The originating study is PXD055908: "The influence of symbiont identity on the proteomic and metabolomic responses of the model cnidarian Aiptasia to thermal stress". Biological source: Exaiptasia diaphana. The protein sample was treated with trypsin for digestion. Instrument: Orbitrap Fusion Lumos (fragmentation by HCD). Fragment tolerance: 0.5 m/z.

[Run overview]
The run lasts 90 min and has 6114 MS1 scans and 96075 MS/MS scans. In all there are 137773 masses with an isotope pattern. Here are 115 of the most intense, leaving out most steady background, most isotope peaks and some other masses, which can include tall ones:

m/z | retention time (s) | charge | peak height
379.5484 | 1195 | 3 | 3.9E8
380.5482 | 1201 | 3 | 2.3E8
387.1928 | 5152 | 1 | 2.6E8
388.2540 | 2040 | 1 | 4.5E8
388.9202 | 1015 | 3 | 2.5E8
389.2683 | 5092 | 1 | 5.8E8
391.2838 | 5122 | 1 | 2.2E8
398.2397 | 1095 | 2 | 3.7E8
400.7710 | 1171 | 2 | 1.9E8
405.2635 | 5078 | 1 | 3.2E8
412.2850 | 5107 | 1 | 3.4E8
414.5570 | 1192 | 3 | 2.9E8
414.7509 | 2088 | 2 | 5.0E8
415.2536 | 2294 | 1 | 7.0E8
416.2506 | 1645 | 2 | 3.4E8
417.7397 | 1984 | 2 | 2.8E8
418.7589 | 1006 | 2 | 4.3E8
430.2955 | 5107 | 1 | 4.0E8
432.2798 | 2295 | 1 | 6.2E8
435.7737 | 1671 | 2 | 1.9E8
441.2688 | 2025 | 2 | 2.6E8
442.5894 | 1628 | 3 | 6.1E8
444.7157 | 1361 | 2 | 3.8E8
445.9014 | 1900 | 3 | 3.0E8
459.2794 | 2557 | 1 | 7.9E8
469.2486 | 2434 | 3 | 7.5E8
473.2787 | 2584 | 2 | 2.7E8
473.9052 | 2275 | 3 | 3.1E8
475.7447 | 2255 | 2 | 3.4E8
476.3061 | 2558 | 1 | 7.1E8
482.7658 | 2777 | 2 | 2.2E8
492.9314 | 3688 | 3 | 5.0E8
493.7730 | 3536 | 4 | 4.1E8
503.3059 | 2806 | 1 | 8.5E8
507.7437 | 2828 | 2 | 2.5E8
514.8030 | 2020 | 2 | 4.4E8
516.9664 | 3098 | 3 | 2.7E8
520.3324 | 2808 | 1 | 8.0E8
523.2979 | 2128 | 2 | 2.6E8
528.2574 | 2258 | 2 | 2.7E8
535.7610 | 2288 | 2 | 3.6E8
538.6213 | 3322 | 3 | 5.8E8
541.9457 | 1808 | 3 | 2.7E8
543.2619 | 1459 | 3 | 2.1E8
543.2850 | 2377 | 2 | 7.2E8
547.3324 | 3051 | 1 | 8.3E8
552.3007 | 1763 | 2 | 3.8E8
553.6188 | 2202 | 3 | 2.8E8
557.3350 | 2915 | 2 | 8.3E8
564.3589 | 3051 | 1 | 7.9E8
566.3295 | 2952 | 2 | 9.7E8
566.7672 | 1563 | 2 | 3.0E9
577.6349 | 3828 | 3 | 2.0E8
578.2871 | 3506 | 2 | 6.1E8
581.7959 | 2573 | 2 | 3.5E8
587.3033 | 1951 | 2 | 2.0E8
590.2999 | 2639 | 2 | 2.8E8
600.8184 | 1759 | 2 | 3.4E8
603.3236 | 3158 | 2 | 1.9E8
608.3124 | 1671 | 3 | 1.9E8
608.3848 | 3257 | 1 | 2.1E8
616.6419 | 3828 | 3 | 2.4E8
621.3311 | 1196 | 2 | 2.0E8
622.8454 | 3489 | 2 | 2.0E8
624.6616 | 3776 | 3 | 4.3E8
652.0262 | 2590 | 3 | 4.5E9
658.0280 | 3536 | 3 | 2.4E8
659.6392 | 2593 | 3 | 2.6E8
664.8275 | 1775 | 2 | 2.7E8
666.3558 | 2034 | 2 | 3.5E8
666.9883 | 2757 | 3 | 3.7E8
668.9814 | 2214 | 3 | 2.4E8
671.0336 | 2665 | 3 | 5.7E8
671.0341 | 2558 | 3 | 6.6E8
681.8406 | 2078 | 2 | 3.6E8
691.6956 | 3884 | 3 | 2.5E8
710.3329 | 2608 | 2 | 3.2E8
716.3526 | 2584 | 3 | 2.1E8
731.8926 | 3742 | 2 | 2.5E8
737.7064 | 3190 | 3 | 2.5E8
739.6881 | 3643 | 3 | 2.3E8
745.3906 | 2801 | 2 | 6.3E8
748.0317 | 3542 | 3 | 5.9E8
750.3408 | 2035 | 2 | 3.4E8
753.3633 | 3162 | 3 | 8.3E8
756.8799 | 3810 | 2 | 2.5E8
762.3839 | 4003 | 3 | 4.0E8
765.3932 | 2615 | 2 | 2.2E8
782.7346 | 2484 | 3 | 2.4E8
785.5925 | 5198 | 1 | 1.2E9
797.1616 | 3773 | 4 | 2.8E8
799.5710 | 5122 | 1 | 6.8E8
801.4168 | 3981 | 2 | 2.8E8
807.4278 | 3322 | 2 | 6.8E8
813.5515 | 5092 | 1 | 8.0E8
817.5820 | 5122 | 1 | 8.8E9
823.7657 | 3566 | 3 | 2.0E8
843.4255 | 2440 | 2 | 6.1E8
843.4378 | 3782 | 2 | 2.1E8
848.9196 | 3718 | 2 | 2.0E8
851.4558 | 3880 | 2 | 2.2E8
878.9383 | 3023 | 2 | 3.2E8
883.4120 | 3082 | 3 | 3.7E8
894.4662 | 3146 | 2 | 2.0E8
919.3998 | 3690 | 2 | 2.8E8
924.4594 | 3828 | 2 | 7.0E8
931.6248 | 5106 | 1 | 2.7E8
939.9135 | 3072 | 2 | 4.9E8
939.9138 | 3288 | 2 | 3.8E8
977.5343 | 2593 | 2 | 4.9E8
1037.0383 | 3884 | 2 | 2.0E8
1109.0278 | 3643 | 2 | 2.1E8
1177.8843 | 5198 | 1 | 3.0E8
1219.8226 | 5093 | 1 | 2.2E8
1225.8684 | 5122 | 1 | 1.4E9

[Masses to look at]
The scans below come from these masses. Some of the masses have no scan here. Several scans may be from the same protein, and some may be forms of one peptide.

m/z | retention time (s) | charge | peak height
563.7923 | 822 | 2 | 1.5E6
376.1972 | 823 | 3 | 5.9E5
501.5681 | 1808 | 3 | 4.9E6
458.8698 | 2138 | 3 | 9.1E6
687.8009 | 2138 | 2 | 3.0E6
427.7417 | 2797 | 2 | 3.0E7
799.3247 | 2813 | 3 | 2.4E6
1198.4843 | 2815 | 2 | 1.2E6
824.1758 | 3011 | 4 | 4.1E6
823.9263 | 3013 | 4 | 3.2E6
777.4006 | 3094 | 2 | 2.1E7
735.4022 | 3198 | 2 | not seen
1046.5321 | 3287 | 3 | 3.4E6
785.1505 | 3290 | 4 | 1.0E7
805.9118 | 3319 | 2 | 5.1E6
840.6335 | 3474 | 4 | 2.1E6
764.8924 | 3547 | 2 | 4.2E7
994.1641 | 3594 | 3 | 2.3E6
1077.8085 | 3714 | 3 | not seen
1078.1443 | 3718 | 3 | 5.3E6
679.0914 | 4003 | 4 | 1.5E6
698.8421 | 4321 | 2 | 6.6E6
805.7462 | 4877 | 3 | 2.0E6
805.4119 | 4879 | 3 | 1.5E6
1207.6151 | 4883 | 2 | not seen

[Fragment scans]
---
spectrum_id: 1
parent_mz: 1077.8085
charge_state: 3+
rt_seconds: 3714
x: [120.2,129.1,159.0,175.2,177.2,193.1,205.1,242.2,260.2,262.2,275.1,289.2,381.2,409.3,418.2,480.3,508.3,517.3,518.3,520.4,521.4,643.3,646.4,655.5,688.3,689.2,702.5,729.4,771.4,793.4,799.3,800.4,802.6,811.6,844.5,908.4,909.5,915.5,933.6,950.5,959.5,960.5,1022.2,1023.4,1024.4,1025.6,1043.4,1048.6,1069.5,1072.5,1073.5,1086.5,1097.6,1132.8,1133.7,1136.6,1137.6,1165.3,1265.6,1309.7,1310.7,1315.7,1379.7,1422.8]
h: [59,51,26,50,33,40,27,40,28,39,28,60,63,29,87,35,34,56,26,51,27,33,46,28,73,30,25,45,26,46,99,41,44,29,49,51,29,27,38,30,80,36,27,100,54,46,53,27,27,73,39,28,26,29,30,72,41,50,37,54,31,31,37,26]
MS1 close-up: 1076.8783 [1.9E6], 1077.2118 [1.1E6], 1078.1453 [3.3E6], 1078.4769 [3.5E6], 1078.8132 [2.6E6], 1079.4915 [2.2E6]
Assignment: GFGFVSLKNEDDIQAAC[+57.0215]NELDDM[+15.9949]EVENR (0.99)
Interpreted peaks: 1023.4 is y8, 418.2 is y3, 1136.6 is y9, 289.2 is y2, 120.2 is F immonium, 517.3 is y4, 1024.4 is y8 isotope, 1309.7 is b12, 908.4 is y7, 175.2 is y1, 793.4 is y6, 646.4 is y5, 1137.6 is y9 isotope, 262.2 is b3, 933.6 is b9-NH3, 1379.7 is y11, 1265.6 is y10, 508.3 is b5, 177.2 is a2, 1310.7 is b12 isotope, 950.5 is b9, 409.3 is b4, 909.5 is y7 isotope, 811.6 is b15++, 1132.8 is y19-H2O++, 655.5 is b12++, 205.1 is b2, 1048.6 is b19++, 518.3 is y4 isotope, 1422.8 is b13

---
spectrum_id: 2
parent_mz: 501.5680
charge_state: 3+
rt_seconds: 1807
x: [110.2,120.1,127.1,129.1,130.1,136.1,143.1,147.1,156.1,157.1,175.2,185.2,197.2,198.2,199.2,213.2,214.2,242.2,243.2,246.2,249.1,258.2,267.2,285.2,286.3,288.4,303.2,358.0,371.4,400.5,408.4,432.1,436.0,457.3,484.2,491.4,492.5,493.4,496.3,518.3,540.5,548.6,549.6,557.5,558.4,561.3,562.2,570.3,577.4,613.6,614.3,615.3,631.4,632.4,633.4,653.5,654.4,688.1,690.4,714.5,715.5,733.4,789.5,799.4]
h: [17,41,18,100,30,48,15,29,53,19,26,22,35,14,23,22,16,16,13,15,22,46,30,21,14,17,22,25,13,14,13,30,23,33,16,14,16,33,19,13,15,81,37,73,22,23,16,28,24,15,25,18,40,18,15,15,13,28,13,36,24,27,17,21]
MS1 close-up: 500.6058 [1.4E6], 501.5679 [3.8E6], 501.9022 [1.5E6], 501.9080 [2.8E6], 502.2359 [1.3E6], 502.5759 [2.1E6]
Assignment: KIFDEHYLGDEH (0.99)
Interpreted peaks: 557.5 is y9++, 156.1 is y1, 136.1 is Y immonium, 120.1 is F immonium, 631.4 is y10++, 457.3 is y4, 267.2 is y2-H2O, 570.3 is y5, 688.1 is y11++, 733.4 is y6, 436.0 is y7++, 285.2 is y2, 110.2 is H immonium, 242.2 is b2

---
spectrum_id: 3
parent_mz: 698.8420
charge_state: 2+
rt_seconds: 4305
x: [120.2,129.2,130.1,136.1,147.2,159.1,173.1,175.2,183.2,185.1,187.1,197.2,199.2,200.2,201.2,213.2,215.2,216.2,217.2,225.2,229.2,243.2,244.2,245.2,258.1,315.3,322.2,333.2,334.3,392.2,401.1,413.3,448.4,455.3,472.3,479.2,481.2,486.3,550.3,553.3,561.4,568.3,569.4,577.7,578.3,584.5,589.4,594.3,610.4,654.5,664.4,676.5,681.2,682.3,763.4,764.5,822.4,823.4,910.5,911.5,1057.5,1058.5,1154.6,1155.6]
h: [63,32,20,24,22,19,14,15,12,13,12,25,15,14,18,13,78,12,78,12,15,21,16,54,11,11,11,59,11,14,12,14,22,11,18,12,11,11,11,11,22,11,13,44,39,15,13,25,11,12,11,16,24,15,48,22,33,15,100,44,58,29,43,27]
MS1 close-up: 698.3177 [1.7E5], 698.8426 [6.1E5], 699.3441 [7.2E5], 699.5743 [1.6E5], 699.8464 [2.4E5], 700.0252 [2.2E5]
Assignment: ELPFFSDIDWK (0.99)
Interpreted peaks: 910.5 is y7, 215.2 is a2, 120.2 is F immonium, 333.2 is y2, 1057.5 is y8, 763.4 is y6, 577.7 is y9++, 911.5 is y7 isotope, 1154.6 is y9, 129.2 is y1-H2O, 1058.5 is y8 isotope, 1155.6 is y9 isotope, 764.5 is y6 isotope, 448.4 is y3, 561.4 is y4, 147.2 is y1, 243.2 is b2, 159.1 is W immonium, 676.5 is y5, 225.2 is b2-H2O, 322.2 is b3-H2O

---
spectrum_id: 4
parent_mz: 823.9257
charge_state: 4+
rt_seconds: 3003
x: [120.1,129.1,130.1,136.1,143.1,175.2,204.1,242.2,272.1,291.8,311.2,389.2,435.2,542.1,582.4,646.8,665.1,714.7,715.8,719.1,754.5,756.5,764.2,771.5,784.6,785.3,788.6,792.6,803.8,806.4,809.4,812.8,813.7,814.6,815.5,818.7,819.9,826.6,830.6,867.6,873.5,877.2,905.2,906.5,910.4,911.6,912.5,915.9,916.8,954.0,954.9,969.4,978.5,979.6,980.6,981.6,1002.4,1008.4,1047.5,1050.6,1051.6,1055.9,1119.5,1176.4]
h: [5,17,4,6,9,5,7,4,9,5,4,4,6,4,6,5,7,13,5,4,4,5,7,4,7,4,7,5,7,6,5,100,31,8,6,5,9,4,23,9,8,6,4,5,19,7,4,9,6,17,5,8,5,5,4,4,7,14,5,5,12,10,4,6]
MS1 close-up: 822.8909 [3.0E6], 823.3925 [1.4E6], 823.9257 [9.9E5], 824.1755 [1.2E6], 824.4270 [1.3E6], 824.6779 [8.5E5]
Assignment: AAEYLQEHNQGDNAKPVVSFIAGVTAPPGRR (0.99)
Interpreted peaks: 812.8 is y16++, 830.6 is y24+++, 910.4 is y9, 954.0 is y27+++, 714.7 is y14++, 915.9 is y26+++, 143.1 is b2, 272.1 is b3, 873.5 is y25+++, 764.2 is y15++, 911.6 is y9 isotope, 1176.4 is y23++, 582.4 is y5, 136.1 is Y immonium, 435.2 is b4, 120.1 is F immonium, 175.2 is y1, 981.6 is y10, 754.5 is y7

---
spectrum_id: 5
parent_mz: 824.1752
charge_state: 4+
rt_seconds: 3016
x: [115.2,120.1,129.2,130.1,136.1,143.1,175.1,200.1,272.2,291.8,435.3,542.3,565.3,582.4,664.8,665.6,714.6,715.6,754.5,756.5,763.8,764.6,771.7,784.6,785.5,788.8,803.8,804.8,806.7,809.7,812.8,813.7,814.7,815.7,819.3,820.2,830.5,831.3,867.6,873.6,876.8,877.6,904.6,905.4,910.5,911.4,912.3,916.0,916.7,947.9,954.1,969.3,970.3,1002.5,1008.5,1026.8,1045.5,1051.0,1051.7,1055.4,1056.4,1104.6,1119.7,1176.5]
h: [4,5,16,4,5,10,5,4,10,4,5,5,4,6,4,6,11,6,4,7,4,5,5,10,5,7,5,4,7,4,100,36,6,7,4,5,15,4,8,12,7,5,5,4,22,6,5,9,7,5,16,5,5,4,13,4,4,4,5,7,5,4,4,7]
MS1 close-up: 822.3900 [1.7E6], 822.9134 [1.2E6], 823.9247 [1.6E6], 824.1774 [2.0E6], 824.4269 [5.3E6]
Assignment: AAEYLQEHNQGDNAKPVVSFIAGVTAPPGRR selected as M+1 (0.90); else AAEYLQEHNQGDN[+0.9840]AKPVVSFIAGVTAPPGRR (0.05)
Interpreted peaks (best match): 812.8 is y16++, 910.5 is y9, 830.5 is y24+++, 873.6 is y25+++, 714.6 is y14++, 143.1 is b2, 784.6 is y23+++, 272.2 is b3, 916.0 is y26+++, 876.8 is y17++, 1055.4 is y21++, 582.4 is y5, 911.4 is y9 isotope, 136.1 is Y immonium, 175.1 is y1, 435.3 is b4, 120.1 is F immonium, 754.5 is y7, 115.2 is a2, 565.3 is y5-NH3

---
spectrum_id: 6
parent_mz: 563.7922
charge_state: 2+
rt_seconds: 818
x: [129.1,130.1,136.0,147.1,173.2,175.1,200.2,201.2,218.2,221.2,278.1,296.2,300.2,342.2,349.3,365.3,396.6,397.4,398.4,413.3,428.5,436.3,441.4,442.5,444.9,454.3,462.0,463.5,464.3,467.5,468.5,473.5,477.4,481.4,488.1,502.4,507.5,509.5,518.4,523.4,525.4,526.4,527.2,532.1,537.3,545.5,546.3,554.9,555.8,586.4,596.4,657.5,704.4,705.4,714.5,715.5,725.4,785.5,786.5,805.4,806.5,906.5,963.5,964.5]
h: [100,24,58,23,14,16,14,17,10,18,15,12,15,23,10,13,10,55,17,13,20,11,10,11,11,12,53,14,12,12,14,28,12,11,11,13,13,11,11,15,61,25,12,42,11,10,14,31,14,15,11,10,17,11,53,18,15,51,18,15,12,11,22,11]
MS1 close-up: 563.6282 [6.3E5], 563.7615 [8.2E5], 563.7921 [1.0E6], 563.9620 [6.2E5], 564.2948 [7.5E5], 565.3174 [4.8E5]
Assignment: M[+15.9949]GHAGAIIAGGR (0.99)
Interpreted peaks: 462.0 is y10++, 714.5 is y8, 785.5 is y9, 554.9 is precursor-H2O++, 342.2 is b3, 715.5 is y8 isotope, 786.5 is y9 isotope, 175.1 is y1, 586.4 is y6, 413.3 is b4, 657.5 is y7

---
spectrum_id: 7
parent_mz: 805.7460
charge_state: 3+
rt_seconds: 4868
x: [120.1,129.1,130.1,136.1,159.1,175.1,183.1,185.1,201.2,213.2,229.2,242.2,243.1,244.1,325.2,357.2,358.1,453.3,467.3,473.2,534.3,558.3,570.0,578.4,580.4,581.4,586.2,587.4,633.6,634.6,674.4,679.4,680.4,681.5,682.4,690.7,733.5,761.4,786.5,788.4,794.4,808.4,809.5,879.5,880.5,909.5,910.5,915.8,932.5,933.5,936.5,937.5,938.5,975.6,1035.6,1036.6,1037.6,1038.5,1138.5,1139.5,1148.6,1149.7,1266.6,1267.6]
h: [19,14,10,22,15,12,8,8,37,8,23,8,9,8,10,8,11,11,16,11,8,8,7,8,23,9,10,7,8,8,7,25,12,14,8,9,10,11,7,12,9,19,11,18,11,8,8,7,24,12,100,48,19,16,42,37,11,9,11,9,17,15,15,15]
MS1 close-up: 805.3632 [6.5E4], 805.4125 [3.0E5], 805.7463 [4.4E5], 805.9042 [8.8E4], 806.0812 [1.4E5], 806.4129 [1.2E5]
Assignment: DLEDLFKNYQIVGAEVIYER selected as M+1 (0.99)
Interpreted peaks: 936.5 is y8, 937.5 is y8 isotope, 1035.6 is y9, 201.2 is a2, 679.4 is y5, 229.2 is b2, 580.4 is y4, 136.1 is Y immonium, 808.4 is y6, 120.1 is F immonium, 879.5 is y7, 1148.6 is y10, 975.6 is b8, 467.3 is y3, 1149.7 is y10 isotope, 1266.6 is b10, 1267.6 is b10 isotope, 681.5 is b11-H2O++, 175.1 is y1, 680.4 is y5 isotope, 880.5 is y7 isotope, 809.5 is y6 isotope, 473.2 is b4, 1138.5 is b9, 358.1 is b3, 733.5 is b6, 586.2 is b5, 690.7 is b11++, 581.4 is y4 isotope, 1139.5 is b9 isotope, 558.3 is a5, 570.0 is b9++

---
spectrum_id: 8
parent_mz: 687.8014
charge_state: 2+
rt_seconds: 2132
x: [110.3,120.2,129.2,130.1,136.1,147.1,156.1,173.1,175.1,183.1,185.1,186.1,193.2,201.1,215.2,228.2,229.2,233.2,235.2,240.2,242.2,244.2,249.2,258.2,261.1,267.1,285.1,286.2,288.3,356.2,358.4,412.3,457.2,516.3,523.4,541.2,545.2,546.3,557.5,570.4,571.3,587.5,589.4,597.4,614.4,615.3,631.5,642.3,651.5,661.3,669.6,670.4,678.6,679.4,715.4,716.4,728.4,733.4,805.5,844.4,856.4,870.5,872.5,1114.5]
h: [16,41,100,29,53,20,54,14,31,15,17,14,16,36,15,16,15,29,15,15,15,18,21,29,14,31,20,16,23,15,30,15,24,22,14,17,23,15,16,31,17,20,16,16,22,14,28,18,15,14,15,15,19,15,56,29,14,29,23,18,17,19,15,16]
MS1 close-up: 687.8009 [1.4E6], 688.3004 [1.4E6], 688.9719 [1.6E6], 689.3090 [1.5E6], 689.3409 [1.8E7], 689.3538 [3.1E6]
Relative to scan 2, the neutral mass is about 128.09 Da lighter. The peaks in common include that scan's y1, y2, y4, y5, y6 and y10++.
Assignment: IFDEHYLGDEH (0.99)
Interpreted peaks: 156.1 is y1, 136.1 is Y immonium, 120.2 is F immonium, 570.4 is y5, 358.4 is b3-H2O or y6-H2O++, 733.4 is y6, 233.2 is a2, 631.5 is y10++, 457.2 is y4, 805.5 is b6, 285.1 is y2, 870.5 is y7, 642.3 is b5, 1114.5 is y9, 110.3 is H immonium, 261.1 is b2

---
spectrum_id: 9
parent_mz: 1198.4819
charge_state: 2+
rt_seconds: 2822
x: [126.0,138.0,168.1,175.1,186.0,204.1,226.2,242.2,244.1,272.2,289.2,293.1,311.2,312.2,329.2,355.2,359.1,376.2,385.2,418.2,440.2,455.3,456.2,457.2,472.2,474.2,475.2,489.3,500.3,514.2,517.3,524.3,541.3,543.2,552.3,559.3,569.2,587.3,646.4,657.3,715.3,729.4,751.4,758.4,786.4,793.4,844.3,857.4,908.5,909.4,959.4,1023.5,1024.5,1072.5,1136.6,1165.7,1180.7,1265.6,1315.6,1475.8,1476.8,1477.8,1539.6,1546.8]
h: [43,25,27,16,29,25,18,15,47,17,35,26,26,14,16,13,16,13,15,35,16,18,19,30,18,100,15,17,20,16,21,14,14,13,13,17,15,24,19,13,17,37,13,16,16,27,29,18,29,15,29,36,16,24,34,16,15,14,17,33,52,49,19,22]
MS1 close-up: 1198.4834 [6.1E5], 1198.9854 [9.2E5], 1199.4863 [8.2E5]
Against scan 1, this peptide measures about 835.45 Da lighter. Recurring here: scan 1's y3, y4, y5, y6, y7, y8, y9 and y10. Moved by the same mass: scan 1's b12 to 474.2 (b4 here), b13 to 587.3 (b5 here).
Assignment: NEDDIQAAC[+57.0215]NELDDM[+15.9949]EVENR (0.99)
Interpreted peaks: 474.2 is b4, 244.1 is b2, 1023.5 is y8, 289.2 is y2, 418.2 is y3, 1136.6 is y9, 457.2 is b4-NH3, 908.5 is y7, 793.4 is y6, 587.3 is b5, 517.3 is y4, 500.3 is y4-NH3, 456.2 is b4-H2O, 646.4 is y5, 1539.6 is y12, 857.4 is b8, 226.2 is b2-H2O, 272.2 is y2-NH3, 559.3 is a5, 715.3 is b6, 786.4 is b7, 175.1 is y1, 359.1 is b3, 758.4 is a7, 1024.5 is y8 isotope, 909.4 is y7 isotope, 475.2 is b4 isotope, 569.2 is b5-H2O, 1265.6 is y10

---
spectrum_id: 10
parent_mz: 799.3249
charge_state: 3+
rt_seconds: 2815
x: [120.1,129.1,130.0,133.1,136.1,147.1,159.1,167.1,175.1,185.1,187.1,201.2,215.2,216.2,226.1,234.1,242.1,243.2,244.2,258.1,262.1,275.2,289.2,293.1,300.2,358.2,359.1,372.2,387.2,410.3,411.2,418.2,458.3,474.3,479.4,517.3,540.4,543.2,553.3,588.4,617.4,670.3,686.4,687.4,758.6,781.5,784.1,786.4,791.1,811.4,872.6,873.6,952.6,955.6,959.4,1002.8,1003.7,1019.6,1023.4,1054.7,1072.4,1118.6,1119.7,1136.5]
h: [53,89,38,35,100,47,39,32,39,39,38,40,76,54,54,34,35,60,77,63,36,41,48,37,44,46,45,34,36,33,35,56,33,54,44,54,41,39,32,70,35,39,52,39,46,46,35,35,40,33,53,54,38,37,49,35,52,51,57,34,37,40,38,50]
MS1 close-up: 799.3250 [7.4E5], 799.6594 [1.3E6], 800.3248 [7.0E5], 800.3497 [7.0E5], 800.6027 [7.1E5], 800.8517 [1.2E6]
Same neutral mass as scan 9, in a different charge state and at about the same time. Shared peaks include scan 9's b4, b7, y1, y2, y3, y4, y8 and y9.
Assignment: NEDDIQAAC[+57.0215]NELDDM[+15.9949]EVENR (0.99)
Interpreted peaks: 244.2 is b2, 1023.4 is y8, 418.2 is y3, 474.3 is b4, 517.3 is y4, 1019.6 is y17++, 1136.5 is y9, 289.2 is y2, 175.1 is y1, 786.4 is b7, 1054.7 is b18++

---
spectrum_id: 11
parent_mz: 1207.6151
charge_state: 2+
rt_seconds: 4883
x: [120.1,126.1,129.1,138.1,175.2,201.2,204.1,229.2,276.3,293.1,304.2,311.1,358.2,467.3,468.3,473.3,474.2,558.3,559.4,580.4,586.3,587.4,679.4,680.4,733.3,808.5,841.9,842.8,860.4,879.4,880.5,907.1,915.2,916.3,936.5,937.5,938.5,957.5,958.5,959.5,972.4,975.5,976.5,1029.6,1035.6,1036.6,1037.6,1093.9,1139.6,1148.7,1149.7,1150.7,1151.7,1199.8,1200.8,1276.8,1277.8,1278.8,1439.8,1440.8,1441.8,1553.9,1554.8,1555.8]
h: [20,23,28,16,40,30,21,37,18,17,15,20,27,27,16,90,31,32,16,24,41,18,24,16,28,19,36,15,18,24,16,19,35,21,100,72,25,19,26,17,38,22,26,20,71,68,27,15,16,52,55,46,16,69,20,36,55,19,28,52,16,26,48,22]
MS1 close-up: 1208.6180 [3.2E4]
Assignment: DLEDLFKNYQIVGAEVIYER (0.99)
Interpreted peaks: 936.5 is y8, 473.3 is b4, 937.5 is y8 isotope, 1035.6 is y9, 1148.7 is y10, 586.3 is b5, 175.2 is y1, 229.2 is b2, 841.9 is y14++, 1276.8 is y11, 915.2 is y15++, 558.3 is a5, 474.2 is b4 isotope, 201.2 is a2, 1439.8 is y12, 733.3 is b6, 358.2 is b3, 467.3 is y3, 1553.9 is y13, 958.5 is b8-NH3, 679.4 is y5, 879.4 is y7, 580.4 is y4, 975.5 is b8, 120.1 is F immonium, 808.5 is y6, 957.5 is b8-H2O, 587.4 is b5 isotope, 959.5 is b8-NH3 isotope, 880.5 is y7 isotope, 1093.9 is y18++, 304.2 is y2

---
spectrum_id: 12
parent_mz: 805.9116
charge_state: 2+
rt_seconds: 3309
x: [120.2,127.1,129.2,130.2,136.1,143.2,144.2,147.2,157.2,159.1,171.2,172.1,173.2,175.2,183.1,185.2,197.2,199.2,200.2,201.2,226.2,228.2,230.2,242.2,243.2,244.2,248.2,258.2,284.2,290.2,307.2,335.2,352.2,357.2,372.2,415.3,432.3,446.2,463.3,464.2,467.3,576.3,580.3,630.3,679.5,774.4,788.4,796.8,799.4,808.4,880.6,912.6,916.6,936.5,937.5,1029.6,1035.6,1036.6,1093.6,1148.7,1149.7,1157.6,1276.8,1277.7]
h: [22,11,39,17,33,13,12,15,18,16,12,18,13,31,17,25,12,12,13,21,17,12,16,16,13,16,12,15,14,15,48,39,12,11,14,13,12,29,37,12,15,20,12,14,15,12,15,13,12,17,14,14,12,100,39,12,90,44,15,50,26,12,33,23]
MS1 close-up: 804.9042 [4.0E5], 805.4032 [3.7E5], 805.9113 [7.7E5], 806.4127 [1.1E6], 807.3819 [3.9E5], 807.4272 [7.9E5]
Relative to scan 11, the neutral mass is about 803.41 Da lighter. The peaks in common include scan 11's y3, y4, y5, y6, y8, y9, y10 and y11. Shifted by that mass: that scan's b8 to 172.1 (b1 here).
Assignment: [+57.0215]-NYQIVGAEVIYER (0.90)
Interpreted peaks: 936.5 is y8, 1035.6 is y9, 1148.7 is y10, 307.2 is a2, 1036.6 is y9 isotope, 335.2 is b2, 937.5 is y8 isotope, 463.3 is b3, 1276.8 is y11, 136.1 is Y immonium, 175.2 is y1, 446.2 is b3-NH3, 1149.7 is y10 isotope, 1277.7 is y11 isotope, 576.3 is b4, 172.1 is b1, 157.2 is y1-H2O, 808.4 is y6, 679.5 is y5, 467.3 is y3, 796.8 is precursor-H2O++, 580.3 is y4, 464.2 is b3 isotope

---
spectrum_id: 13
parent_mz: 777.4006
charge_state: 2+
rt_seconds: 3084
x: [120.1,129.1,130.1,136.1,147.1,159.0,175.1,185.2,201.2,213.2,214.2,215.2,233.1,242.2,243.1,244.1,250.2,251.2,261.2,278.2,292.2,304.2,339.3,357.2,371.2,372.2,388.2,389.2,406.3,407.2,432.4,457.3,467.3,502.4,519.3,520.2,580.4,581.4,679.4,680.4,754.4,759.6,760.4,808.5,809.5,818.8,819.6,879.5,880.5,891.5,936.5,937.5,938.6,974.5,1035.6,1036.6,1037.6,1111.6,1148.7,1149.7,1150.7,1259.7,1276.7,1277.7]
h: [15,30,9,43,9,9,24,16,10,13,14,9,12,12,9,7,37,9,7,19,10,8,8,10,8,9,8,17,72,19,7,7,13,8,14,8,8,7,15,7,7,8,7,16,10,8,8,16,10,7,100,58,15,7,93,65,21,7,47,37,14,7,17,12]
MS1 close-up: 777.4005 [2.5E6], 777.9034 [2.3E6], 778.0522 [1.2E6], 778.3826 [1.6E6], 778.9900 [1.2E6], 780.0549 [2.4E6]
Compared with scan 12, the neutral mass is about 57.02 Da lighter. The peaks in common include that scan's y3, y4, y5, y6, y8, y9, y10 and y11. Shifted by that mass: that scan's b2 to 278.2, b3 to 406.3, b4 to 519.3.
Assignment: NYQIVGAEVIYER (0.99)
Interpreted peaks: 936.5 is y8, 1035.6 is y9, 406.3 is b3, 1036.6 is y9 isotope, 937.5 is y8 isotope, 1148.7 is y10, 136.1 is Y immonium, 250.2 is a2, 1149.7 is y10 isotope, 175.1 is y1, 278.2 is b2, 407.2 is b3 isotope, 1276.7 is y11, 389.2 is b3-NH3, 879.5 is y7, 808.5 is y6, 679.4 is y5, 519.3 is b4, 467.3 is y3, 1277.7 is y11 isotope, 880.5 is y7 isotope, 809.5 is y6 isotope, 580.4 is y4, 502.4 is b4-NH3, 388.2 is b3-H2O, 304.2 is y2, 1259.7 is y11-NH3, 974.5 is b9, 261.2 is b2-NH3, 680.4 is y5 isotope

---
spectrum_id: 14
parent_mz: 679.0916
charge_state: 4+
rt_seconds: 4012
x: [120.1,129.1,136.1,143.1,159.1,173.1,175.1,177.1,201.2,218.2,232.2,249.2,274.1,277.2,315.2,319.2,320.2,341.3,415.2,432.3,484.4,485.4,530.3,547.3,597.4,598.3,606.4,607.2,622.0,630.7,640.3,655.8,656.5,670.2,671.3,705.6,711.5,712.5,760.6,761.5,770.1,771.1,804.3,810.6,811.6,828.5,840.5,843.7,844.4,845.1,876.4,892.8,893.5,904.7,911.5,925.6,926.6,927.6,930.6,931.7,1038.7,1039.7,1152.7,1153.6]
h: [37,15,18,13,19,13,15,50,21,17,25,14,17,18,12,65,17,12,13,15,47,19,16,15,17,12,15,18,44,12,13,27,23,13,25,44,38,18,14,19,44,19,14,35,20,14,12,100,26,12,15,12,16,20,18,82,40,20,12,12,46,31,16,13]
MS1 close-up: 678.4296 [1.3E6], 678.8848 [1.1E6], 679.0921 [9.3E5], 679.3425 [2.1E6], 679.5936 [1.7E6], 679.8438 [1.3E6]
Assignment: WQAEIAETVFEVVNQEHDKIEAK (0.99)
Interpreted peaks: 843.7 is y14++, 770.1 is y13++, 705.6 is y12++, 120.1 is F immonium, 655.8 is y11++, 201.2 is y2-NH3, 159.1 is W immonium, 911.5 is b8-H2O, 218.2 is y2, 129.1 is y1-H2O, 606.4 is y10++, 828.5 is b7, 315.2 is b2, 840.5 is y7

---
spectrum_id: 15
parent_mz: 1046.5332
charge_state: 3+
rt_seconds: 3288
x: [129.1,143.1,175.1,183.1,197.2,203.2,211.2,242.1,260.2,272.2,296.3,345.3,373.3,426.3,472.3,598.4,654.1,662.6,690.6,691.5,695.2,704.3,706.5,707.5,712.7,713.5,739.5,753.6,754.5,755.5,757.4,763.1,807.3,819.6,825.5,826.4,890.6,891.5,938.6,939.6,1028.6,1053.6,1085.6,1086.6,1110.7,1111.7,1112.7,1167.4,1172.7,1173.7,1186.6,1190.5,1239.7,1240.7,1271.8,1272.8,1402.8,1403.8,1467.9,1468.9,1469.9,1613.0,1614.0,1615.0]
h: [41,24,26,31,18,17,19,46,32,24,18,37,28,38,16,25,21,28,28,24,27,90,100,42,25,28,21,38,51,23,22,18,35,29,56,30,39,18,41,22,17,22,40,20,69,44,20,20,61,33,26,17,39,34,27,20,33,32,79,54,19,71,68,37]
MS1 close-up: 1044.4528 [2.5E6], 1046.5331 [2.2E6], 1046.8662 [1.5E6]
Assignment: AAEYLQEHNQGDNAKPVVSFIAGVTAPPGR selected as M+1 (0.90)
Interpreted peaks: 1467.9 is y15, 1172.7 is y12, 825.5 is y9, 1468.9 is y15 isotope, 754.5 is y8, 938.6 is y10, 1085.6 is y11, 426.3 is y4, 1173.7 is y12 isotope, 826.4 is y9 isotope, 1271.8 is y13, 175.1 is y1, 598.4 is y6, 272.2 is b3, 143.1 is b2, 755.5 is y8 isotope, 939.6 is y10 isotope, 1086.6 is y11 isotope, 1272.8 is y13 isotope, 1028.6 is a9

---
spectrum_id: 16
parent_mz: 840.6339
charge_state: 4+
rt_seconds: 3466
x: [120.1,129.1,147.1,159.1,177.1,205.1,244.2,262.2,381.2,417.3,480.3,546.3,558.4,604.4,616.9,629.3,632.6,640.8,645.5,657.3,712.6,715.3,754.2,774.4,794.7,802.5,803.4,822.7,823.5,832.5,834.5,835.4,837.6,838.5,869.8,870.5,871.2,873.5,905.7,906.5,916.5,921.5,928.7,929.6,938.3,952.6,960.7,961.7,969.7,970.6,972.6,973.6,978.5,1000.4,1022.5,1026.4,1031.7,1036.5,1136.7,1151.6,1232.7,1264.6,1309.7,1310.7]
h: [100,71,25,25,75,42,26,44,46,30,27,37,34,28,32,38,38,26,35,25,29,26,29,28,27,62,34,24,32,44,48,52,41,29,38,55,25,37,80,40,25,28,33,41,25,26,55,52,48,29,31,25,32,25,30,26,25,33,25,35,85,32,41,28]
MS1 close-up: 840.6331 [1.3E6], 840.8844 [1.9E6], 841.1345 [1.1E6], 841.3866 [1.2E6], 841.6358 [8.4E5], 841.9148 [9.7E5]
Relative to scan 1, the neutral mass is about 128.10 Da heavier. Shared peaks include scan 1's b2, b3 and b12. Shifted by that mass: scan 1's y2 to 417.3 (y3 here), y3 to 546.3 (y4 here), y4 to 645.5 (y5 here), y5 to 774.4 (y6 here), y6 to 921.5 (y7 here).
Assignment: GFGFVSLKNEDDIQAAC[+57.0215]NELDDM[+15.9949]EVENRK (0.99)
Interpreted peaks: 120.1 is F immonium, 905.7 is y15++, 177.1 is a2, 129.1 is y1-H2O, 834.5 is y13++, 969.7 is y16++, 262.2 is b3, 205.1 is b2, 1309.7 is b12, 869.8 is y14++, 546.3 is y4, 645.5 is y5, 1151.6 is y9, 1036.5 is y8, 1264.6 is y10, 417.3 is y3, 1310.7 is b12 isotope, 774.4 is y6, 921.5 is y7, 604.4 is y15+++, 480.3 is a5, 244.2 is b3-H2O, 1026.4 is y17++, 147.1 is y1

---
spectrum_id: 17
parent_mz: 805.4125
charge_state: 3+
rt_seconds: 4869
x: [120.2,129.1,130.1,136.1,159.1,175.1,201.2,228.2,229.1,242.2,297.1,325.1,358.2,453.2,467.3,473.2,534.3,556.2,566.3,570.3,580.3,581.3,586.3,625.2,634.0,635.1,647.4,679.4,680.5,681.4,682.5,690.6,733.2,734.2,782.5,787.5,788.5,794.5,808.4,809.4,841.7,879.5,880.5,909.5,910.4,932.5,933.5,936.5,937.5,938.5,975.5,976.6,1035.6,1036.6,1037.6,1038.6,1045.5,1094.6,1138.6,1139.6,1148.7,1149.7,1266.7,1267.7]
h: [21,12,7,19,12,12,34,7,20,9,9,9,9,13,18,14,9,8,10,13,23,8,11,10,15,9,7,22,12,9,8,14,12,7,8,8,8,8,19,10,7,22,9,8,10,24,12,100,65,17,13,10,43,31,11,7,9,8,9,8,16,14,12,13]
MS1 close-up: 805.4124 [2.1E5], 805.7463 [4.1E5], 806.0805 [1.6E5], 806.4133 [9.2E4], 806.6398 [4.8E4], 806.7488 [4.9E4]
The same neutral mass as scan 11, at another charge and at about the same time. Recurring here: that scan's y4, y5, y6, y7, y8, y9, y10 and y14++.
Assignment: DLEDLFKNYQIVGAEVIYER (0.99)
Interpreted peaks: 936.5 is y8, 937.5 is y8 isotope, 1035.6 is y9, 201.2 is a2, 1036.6 is y9 isotope, 580.3 is y4, 879.5 is y7, 679.4 is y5, 120.2 is F immonium, 229.1 is b2, 136.1 is Y immonium, 808.4 is y6, 467.3 is y3, 1148.7 is y10, 634.0 is b10++, 473.2 is b4, 1149.7 is y10 isotope, 690.6 is b11++, 975.5 is b8, 1266.7 is b10, 175.1 is y1, 680.5 is y5 isotope, 586.3 is b5, 809.4 is y6 isotope, 976.6 is b8 isotope, 358.2 is b3, 1138.6 is b9, 880.5 is y7 isotope, 581.3 is y4 isotope, 1139.6 is b9 isotope, 841.7 is y14++

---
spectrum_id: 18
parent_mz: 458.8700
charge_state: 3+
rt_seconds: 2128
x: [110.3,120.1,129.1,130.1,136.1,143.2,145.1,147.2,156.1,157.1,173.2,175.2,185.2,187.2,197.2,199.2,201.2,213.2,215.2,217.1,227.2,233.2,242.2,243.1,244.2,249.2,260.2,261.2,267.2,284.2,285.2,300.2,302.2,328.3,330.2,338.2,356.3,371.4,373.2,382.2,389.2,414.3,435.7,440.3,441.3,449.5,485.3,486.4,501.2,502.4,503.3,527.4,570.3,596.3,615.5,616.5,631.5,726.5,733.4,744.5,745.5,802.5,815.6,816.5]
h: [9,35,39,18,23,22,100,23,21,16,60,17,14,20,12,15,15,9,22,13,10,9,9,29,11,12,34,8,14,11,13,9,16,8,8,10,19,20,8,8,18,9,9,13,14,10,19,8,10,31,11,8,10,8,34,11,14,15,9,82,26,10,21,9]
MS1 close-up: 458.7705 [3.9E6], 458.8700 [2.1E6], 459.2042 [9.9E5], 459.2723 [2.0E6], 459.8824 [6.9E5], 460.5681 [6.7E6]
The same neutral mass as scan 8, in a different charge state and at about the same time. Recurring here: that scan's y1, y2, y5, y6 and y10++.
Assignment: IFDEHYLGDEH (0.90)
Interpreted peaks: 120.1 is F immonium, 243.1 is b2-H2O, 136.1 is Y immonium, 156.1 is y1, 631.5 is y10++, 285.2 is y2, 570.3 is y5, 435.7 is y7++, 110.3 is H immonium, 733.4 is y6, 233.2 is a2, 382.2 is y3-H2O

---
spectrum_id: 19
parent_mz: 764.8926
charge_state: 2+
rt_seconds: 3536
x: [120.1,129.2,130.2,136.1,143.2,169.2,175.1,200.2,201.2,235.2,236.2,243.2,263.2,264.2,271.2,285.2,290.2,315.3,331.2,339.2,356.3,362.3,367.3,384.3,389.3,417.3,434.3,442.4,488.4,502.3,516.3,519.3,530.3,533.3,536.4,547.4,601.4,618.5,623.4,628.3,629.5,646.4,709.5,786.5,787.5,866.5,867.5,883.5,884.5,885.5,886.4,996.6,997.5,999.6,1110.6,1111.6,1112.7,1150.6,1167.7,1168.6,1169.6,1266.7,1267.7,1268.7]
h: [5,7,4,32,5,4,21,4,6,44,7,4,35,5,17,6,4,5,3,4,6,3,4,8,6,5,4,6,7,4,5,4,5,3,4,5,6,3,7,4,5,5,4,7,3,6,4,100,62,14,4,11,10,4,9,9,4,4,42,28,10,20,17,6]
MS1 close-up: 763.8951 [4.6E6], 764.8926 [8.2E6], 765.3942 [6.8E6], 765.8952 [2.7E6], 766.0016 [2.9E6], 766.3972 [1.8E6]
Assignment: VYVGNLPYSFVDR (0.99)
Interpreted peaks: 883.5 is y7, 884.5 is y7 isotope, 235.2 is a2, 1167.7 is y10, 263.2 is b2, 136.1 is Y immonium, 1168.6 is y10 isotope, 175.1 is y1, 1266.7 is y11, 1267.7 is y11 isotope, 996.6 is y8, 1110.6 is y9, 623.4 is y5, 786.5 is y6, 442.4 is y7++, 389.3 is y3, 866.5 is y7-NH3, 516.3 is b5-NH3, 120.1 is F immonium, 629.5 is b6-NH3, 646.4 is b6, 1150.6 is y10-NH3, 290.2 is y2, 628.3 is b6-H2O, 867.5 is y7-NH3 isotope, 519.3 is y4-NH3, 536.4 is y4, 533.3 is b5, 618.5 is a6, 787.5 is y6 isotope, 362.3 is b3

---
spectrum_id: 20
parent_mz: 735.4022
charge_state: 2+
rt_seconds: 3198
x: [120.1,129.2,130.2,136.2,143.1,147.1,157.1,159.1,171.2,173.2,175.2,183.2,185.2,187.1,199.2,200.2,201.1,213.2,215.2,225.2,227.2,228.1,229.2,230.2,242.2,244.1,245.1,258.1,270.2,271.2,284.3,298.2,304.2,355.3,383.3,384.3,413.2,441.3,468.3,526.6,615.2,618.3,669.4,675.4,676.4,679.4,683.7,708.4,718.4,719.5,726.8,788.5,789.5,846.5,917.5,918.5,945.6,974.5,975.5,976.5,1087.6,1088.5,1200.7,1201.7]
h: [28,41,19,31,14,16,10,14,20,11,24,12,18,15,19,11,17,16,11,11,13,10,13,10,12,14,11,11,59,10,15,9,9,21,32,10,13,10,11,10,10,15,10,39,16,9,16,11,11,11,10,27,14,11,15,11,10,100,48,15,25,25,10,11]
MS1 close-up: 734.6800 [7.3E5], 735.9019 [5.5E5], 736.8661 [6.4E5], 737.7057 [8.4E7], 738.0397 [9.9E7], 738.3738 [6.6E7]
Assignment: GIVLIGEIGGGAEER (0.99)
Interpreted peaks: 974.5 is y10, 270.2 is b3, 975.5 is y10 isotope, 675.4 is y7, 383.3 is b4, 788.5 is y8, 1087.6 is y11, 175.2 is y1, 355.3 is a4, 171.2 is b2, 676.4 is y7 isotope, 917.5 is y9, 618.3 is y6, 143.1 is a2, 789.5 is y8 isotope, 242.2 is a3, 468.3 is a5, 918.5 is y9 isotope, 1200.7 is y12, 157.1 is y1-H2O, 384.3 is b4 isotope, 304.2 is y2

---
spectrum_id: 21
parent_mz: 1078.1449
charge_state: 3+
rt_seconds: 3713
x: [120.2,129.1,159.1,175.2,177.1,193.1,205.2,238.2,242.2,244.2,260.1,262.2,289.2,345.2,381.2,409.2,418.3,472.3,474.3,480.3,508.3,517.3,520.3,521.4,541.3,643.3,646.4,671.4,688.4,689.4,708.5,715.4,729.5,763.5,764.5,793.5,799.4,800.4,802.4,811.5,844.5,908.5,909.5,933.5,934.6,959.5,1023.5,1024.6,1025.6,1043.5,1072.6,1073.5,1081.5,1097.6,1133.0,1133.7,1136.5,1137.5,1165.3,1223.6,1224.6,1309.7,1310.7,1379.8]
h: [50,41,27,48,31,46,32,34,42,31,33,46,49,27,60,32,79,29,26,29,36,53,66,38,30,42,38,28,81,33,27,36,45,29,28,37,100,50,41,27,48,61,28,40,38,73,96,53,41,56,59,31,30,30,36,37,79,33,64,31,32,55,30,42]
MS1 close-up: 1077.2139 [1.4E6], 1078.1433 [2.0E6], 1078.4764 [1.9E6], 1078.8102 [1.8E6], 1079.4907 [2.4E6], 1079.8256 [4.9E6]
Assignment: GFGFVSLKNEDDIQAAC[+57.0215]NELDDM[+15.9949]EVENR selected as M+1 (0.99)
Interpreted peaks: 1023.5 is y8, 418.3 is y3, 1136.5 is y9, 908.5 is y7, 1309.7 is b12, 1024.6 is y8 isotope, 517.3 is y4, 120.2 is F immonium, 289.2 is y2, 175.2 is y1, 262.2 is b3, 646.4 is y5, 793.5 is y6, 508.3 is b5, 1137.5 is y9 isotope, 409.2 is b4, 205.2 is b2, 244.2 is b3-H2O, 177.1 is a2, 1310.7 is b12 isotope, 480.3 is a5, 909.5 is y7 isotope, 708.5 is b7, 811.5 is b15++

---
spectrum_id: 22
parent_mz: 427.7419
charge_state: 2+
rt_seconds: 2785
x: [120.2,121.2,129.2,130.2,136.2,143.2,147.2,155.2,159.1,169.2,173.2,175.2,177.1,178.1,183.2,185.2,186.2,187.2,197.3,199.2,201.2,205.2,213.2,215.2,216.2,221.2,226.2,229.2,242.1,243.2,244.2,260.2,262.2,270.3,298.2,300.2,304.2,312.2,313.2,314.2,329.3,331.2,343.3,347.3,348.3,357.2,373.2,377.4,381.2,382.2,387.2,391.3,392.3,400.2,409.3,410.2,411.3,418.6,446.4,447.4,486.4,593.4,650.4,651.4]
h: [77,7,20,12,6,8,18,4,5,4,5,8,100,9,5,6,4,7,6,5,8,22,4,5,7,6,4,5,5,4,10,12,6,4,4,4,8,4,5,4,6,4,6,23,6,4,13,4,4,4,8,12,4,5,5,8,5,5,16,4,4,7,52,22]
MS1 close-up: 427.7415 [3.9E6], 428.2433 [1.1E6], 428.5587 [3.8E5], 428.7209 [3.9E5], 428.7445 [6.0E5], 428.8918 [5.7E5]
Compared with scan 1, the neutral mass is about 2376.93 Da lighter. Shared peaks include that scan's b2, b3 and b4.
Assignment: GFGFVSLK (0.95)
Interpreted peaks: 177.1 is a2, 120.2 is F immonium, 650.4 is y6, 347.3 is y3, 651.4 is y6 isotope, 205.2 is b2, 129.2 is y1-H2O, 147.2 is y1, 446.4 is y4, 260.2 is y2, 244.2 is b3-H2O, 187.2 is b2-H2O, 593.4 is y5, 262.2 is b3, 329.3 is y3-H2O, 409.3 is b4, 447.4 is y4 isotope

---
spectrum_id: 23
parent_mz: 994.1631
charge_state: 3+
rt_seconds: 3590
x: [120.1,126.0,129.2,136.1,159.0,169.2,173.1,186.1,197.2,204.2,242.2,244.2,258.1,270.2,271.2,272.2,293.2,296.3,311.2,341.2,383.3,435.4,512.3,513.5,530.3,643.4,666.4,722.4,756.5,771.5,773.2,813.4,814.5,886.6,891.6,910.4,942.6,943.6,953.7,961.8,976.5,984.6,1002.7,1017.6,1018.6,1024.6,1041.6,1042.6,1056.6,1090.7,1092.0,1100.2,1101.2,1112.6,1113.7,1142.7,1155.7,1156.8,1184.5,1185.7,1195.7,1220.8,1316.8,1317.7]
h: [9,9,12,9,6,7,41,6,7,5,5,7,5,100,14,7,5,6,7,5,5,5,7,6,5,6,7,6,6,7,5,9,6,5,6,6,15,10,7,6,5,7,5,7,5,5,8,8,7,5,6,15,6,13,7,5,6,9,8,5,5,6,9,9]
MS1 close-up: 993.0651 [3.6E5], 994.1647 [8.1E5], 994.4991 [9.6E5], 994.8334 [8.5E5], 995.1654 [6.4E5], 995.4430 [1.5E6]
Assignment: AAEYLQEHNQGDNAKPVVSFIAGVTAPPG (0.90)
Interpreted peaks: 270.2 is y3, 173.1 is y2, 1100.2 is b20++, 942.6 is b8, 943.6 is b8 isotope, 1156.8 is b21++, 136.1 is Y immonium, 813.4 is y17++, 120.1 is F immonium, 1184.5 is b10, 244.2 is a3, 1056.6 is b9, 1220.8 is b23++, 435.4 is b4, 1185.7 is b10 isotope, 530.3 is b5-H2O, 341.2 is y4

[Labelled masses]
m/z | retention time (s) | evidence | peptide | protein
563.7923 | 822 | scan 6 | M[+15.9949]GHAGAIIAGGR | Succinate--CoA ligase [ADP/GDP-forming] subunit alpha, mitochondrial (A0A913X3Z6)
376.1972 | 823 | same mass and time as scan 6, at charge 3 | M[+15.9949]GHAGAIIAGGR | Succinate--CoA ligase [ADP/GDP-forming] subunit alpha, mitochondrial (A0A913X3Z6)
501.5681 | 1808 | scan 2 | KIFDEHYLGDEH | Succinate--CoA ligase [ADP/GDP-forming] subunit alpha, mitochondrial (A0A913X3Z6)
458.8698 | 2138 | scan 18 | IFDEHYLGDEH | Succinate--CoA ligase [ADP/GDP-forming] subunit alpha, mitochondrial (A0A913X3Z6)
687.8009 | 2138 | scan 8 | IFDEHYLGDEH | Succinate--CoA ligase [ADP/GDP-forming] subunit alpha, mitochondrial (A0A913X3Z6)
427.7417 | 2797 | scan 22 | GFGFVSLK | RRM domain-containing protein (A0A913XN93)
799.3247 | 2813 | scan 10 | NEDDIQAAC[+57.0215]NELDDM[+15.9949]EVENR | RRM domain-containing protein (A0A913XN93)
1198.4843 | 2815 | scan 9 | NEDDIQAAC[+57.0215]NELDDM[+15.9949]EVENR | RRM domain-containing protein (A0A913XN93)
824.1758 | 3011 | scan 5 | AAEYLQEHNQGDNAKPVVSFIAGVTAPPGRR selected as M+1 | Succinate--CoA ligase [ADP/GDP-forming] subunit alpha, mitochondrial (A0A913X3Z6)
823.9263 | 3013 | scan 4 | AAEYLQEHNQGDNAKPVVSFIAGVTAPPGRR | Succinate--CoA ligase [ADP/GDP-forming] subunit alpha, mitochondrial (A0A913X3Z6)
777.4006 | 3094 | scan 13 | NYQIVGAEVIYER | RRM domain-containing protein (A0A913XN93)
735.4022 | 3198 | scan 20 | GIVLIGEIGGGAEER | Succinate--CoA ligase [ADP/GDP-forming] subunit alpha, mitochondrial (A0A913X3Z6)
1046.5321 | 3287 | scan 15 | AAEYLQEHNQGDNAKPVVSFIAGVTAPPGR selected as M+1 | Succinate--CoA ligase [ADP/GDP-forming] subunit alpha, mitochondrial (A0A913X3Z6)
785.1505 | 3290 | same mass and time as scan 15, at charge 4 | AAEYLQEHNQGDNAKPVVSFIAGVTAPPGR selected as M+1 | Succinate--CoA ligase [ADP/GDP-forming] subunit alpha, mitochondrial (A0A913X3Z6)
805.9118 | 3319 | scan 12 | [+57.0215]-NYQIVGAEVIYER | RRM domain-containing protein (A0A913XN93)
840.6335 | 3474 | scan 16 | GFGFVSLKNEDDIQAAC[+57.0215]NELDDM[+15.9949]EVENRK | RRM domain-containing protein (A0A913XN93)
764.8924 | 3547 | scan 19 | VYVGNLPYSFVDR | RRM domain-containing protein (A0A913XN93)
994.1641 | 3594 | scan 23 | AAEYLQEHNQGDNAKPVVSFIAGVTAPPG | Succinate--CoA ligase [ADP/GDP-forming] subunit alpha, mitochondrial (A0A913X3Z6)
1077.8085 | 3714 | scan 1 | GFGFVSLKNEDDIQAAC[+57.0215]NELDDM[+15.9949]EVENR | RRM domain-containing protein (A0A913XN93)
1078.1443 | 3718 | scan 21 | GFGFVSLKNEDDIQAAC[+57.0215]NELDDM[+15.9949]EVENR selected as M+1 | RRM domain-containing protein (A0A913XN93)
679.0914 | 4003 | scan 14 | WQAEIAETVFEVVNQEHDKIEAK | G protein-coupled receptor kinase (A0A913XJ57)
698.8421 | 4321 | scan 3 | ELPFFSDIDWK | G protein-coupled receptor kinase (A0A913XJ57)
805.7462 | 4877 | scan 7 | DLEDLFKNYQIVGAEVIYER selected as M+1 | RRM domain-containing protein (A0A913XN93)
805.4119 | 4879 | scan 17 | DLEDLFKNYQIVGAEVIYER | RRM domain-containing protein (A0A913XN93)
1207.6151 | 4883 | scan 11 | DLEDLFKNYQIVGAEVIYER | RRM domain-containing protein (A0A913XN93)

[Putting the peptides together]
- Scans 1, 7, 9, 10, 11, 12, 13, 16, 17, 19, 21 and 22: 7 peptides of RRM domain-containing protein (A0A913XN93). These scans cover residues 8-40 and 48-76 of its 407 residues.
- Scans 2, 4, 5, 6, 8, 15, 18, 20 and 23: 7 peptides of Succinate--CoA ligase [ADP/GDP-forming] subunit alpha, mitochondrial (A0A913X3Z6). These scans cover residues 235-292 and 322-333 of its 333 residues.
- Scans 3 and 14: 2 peptides of G protein-coupled receptor kinase (A0A913XJ57). These scans cover residues 446-456 and 514-536 of its 683 residues.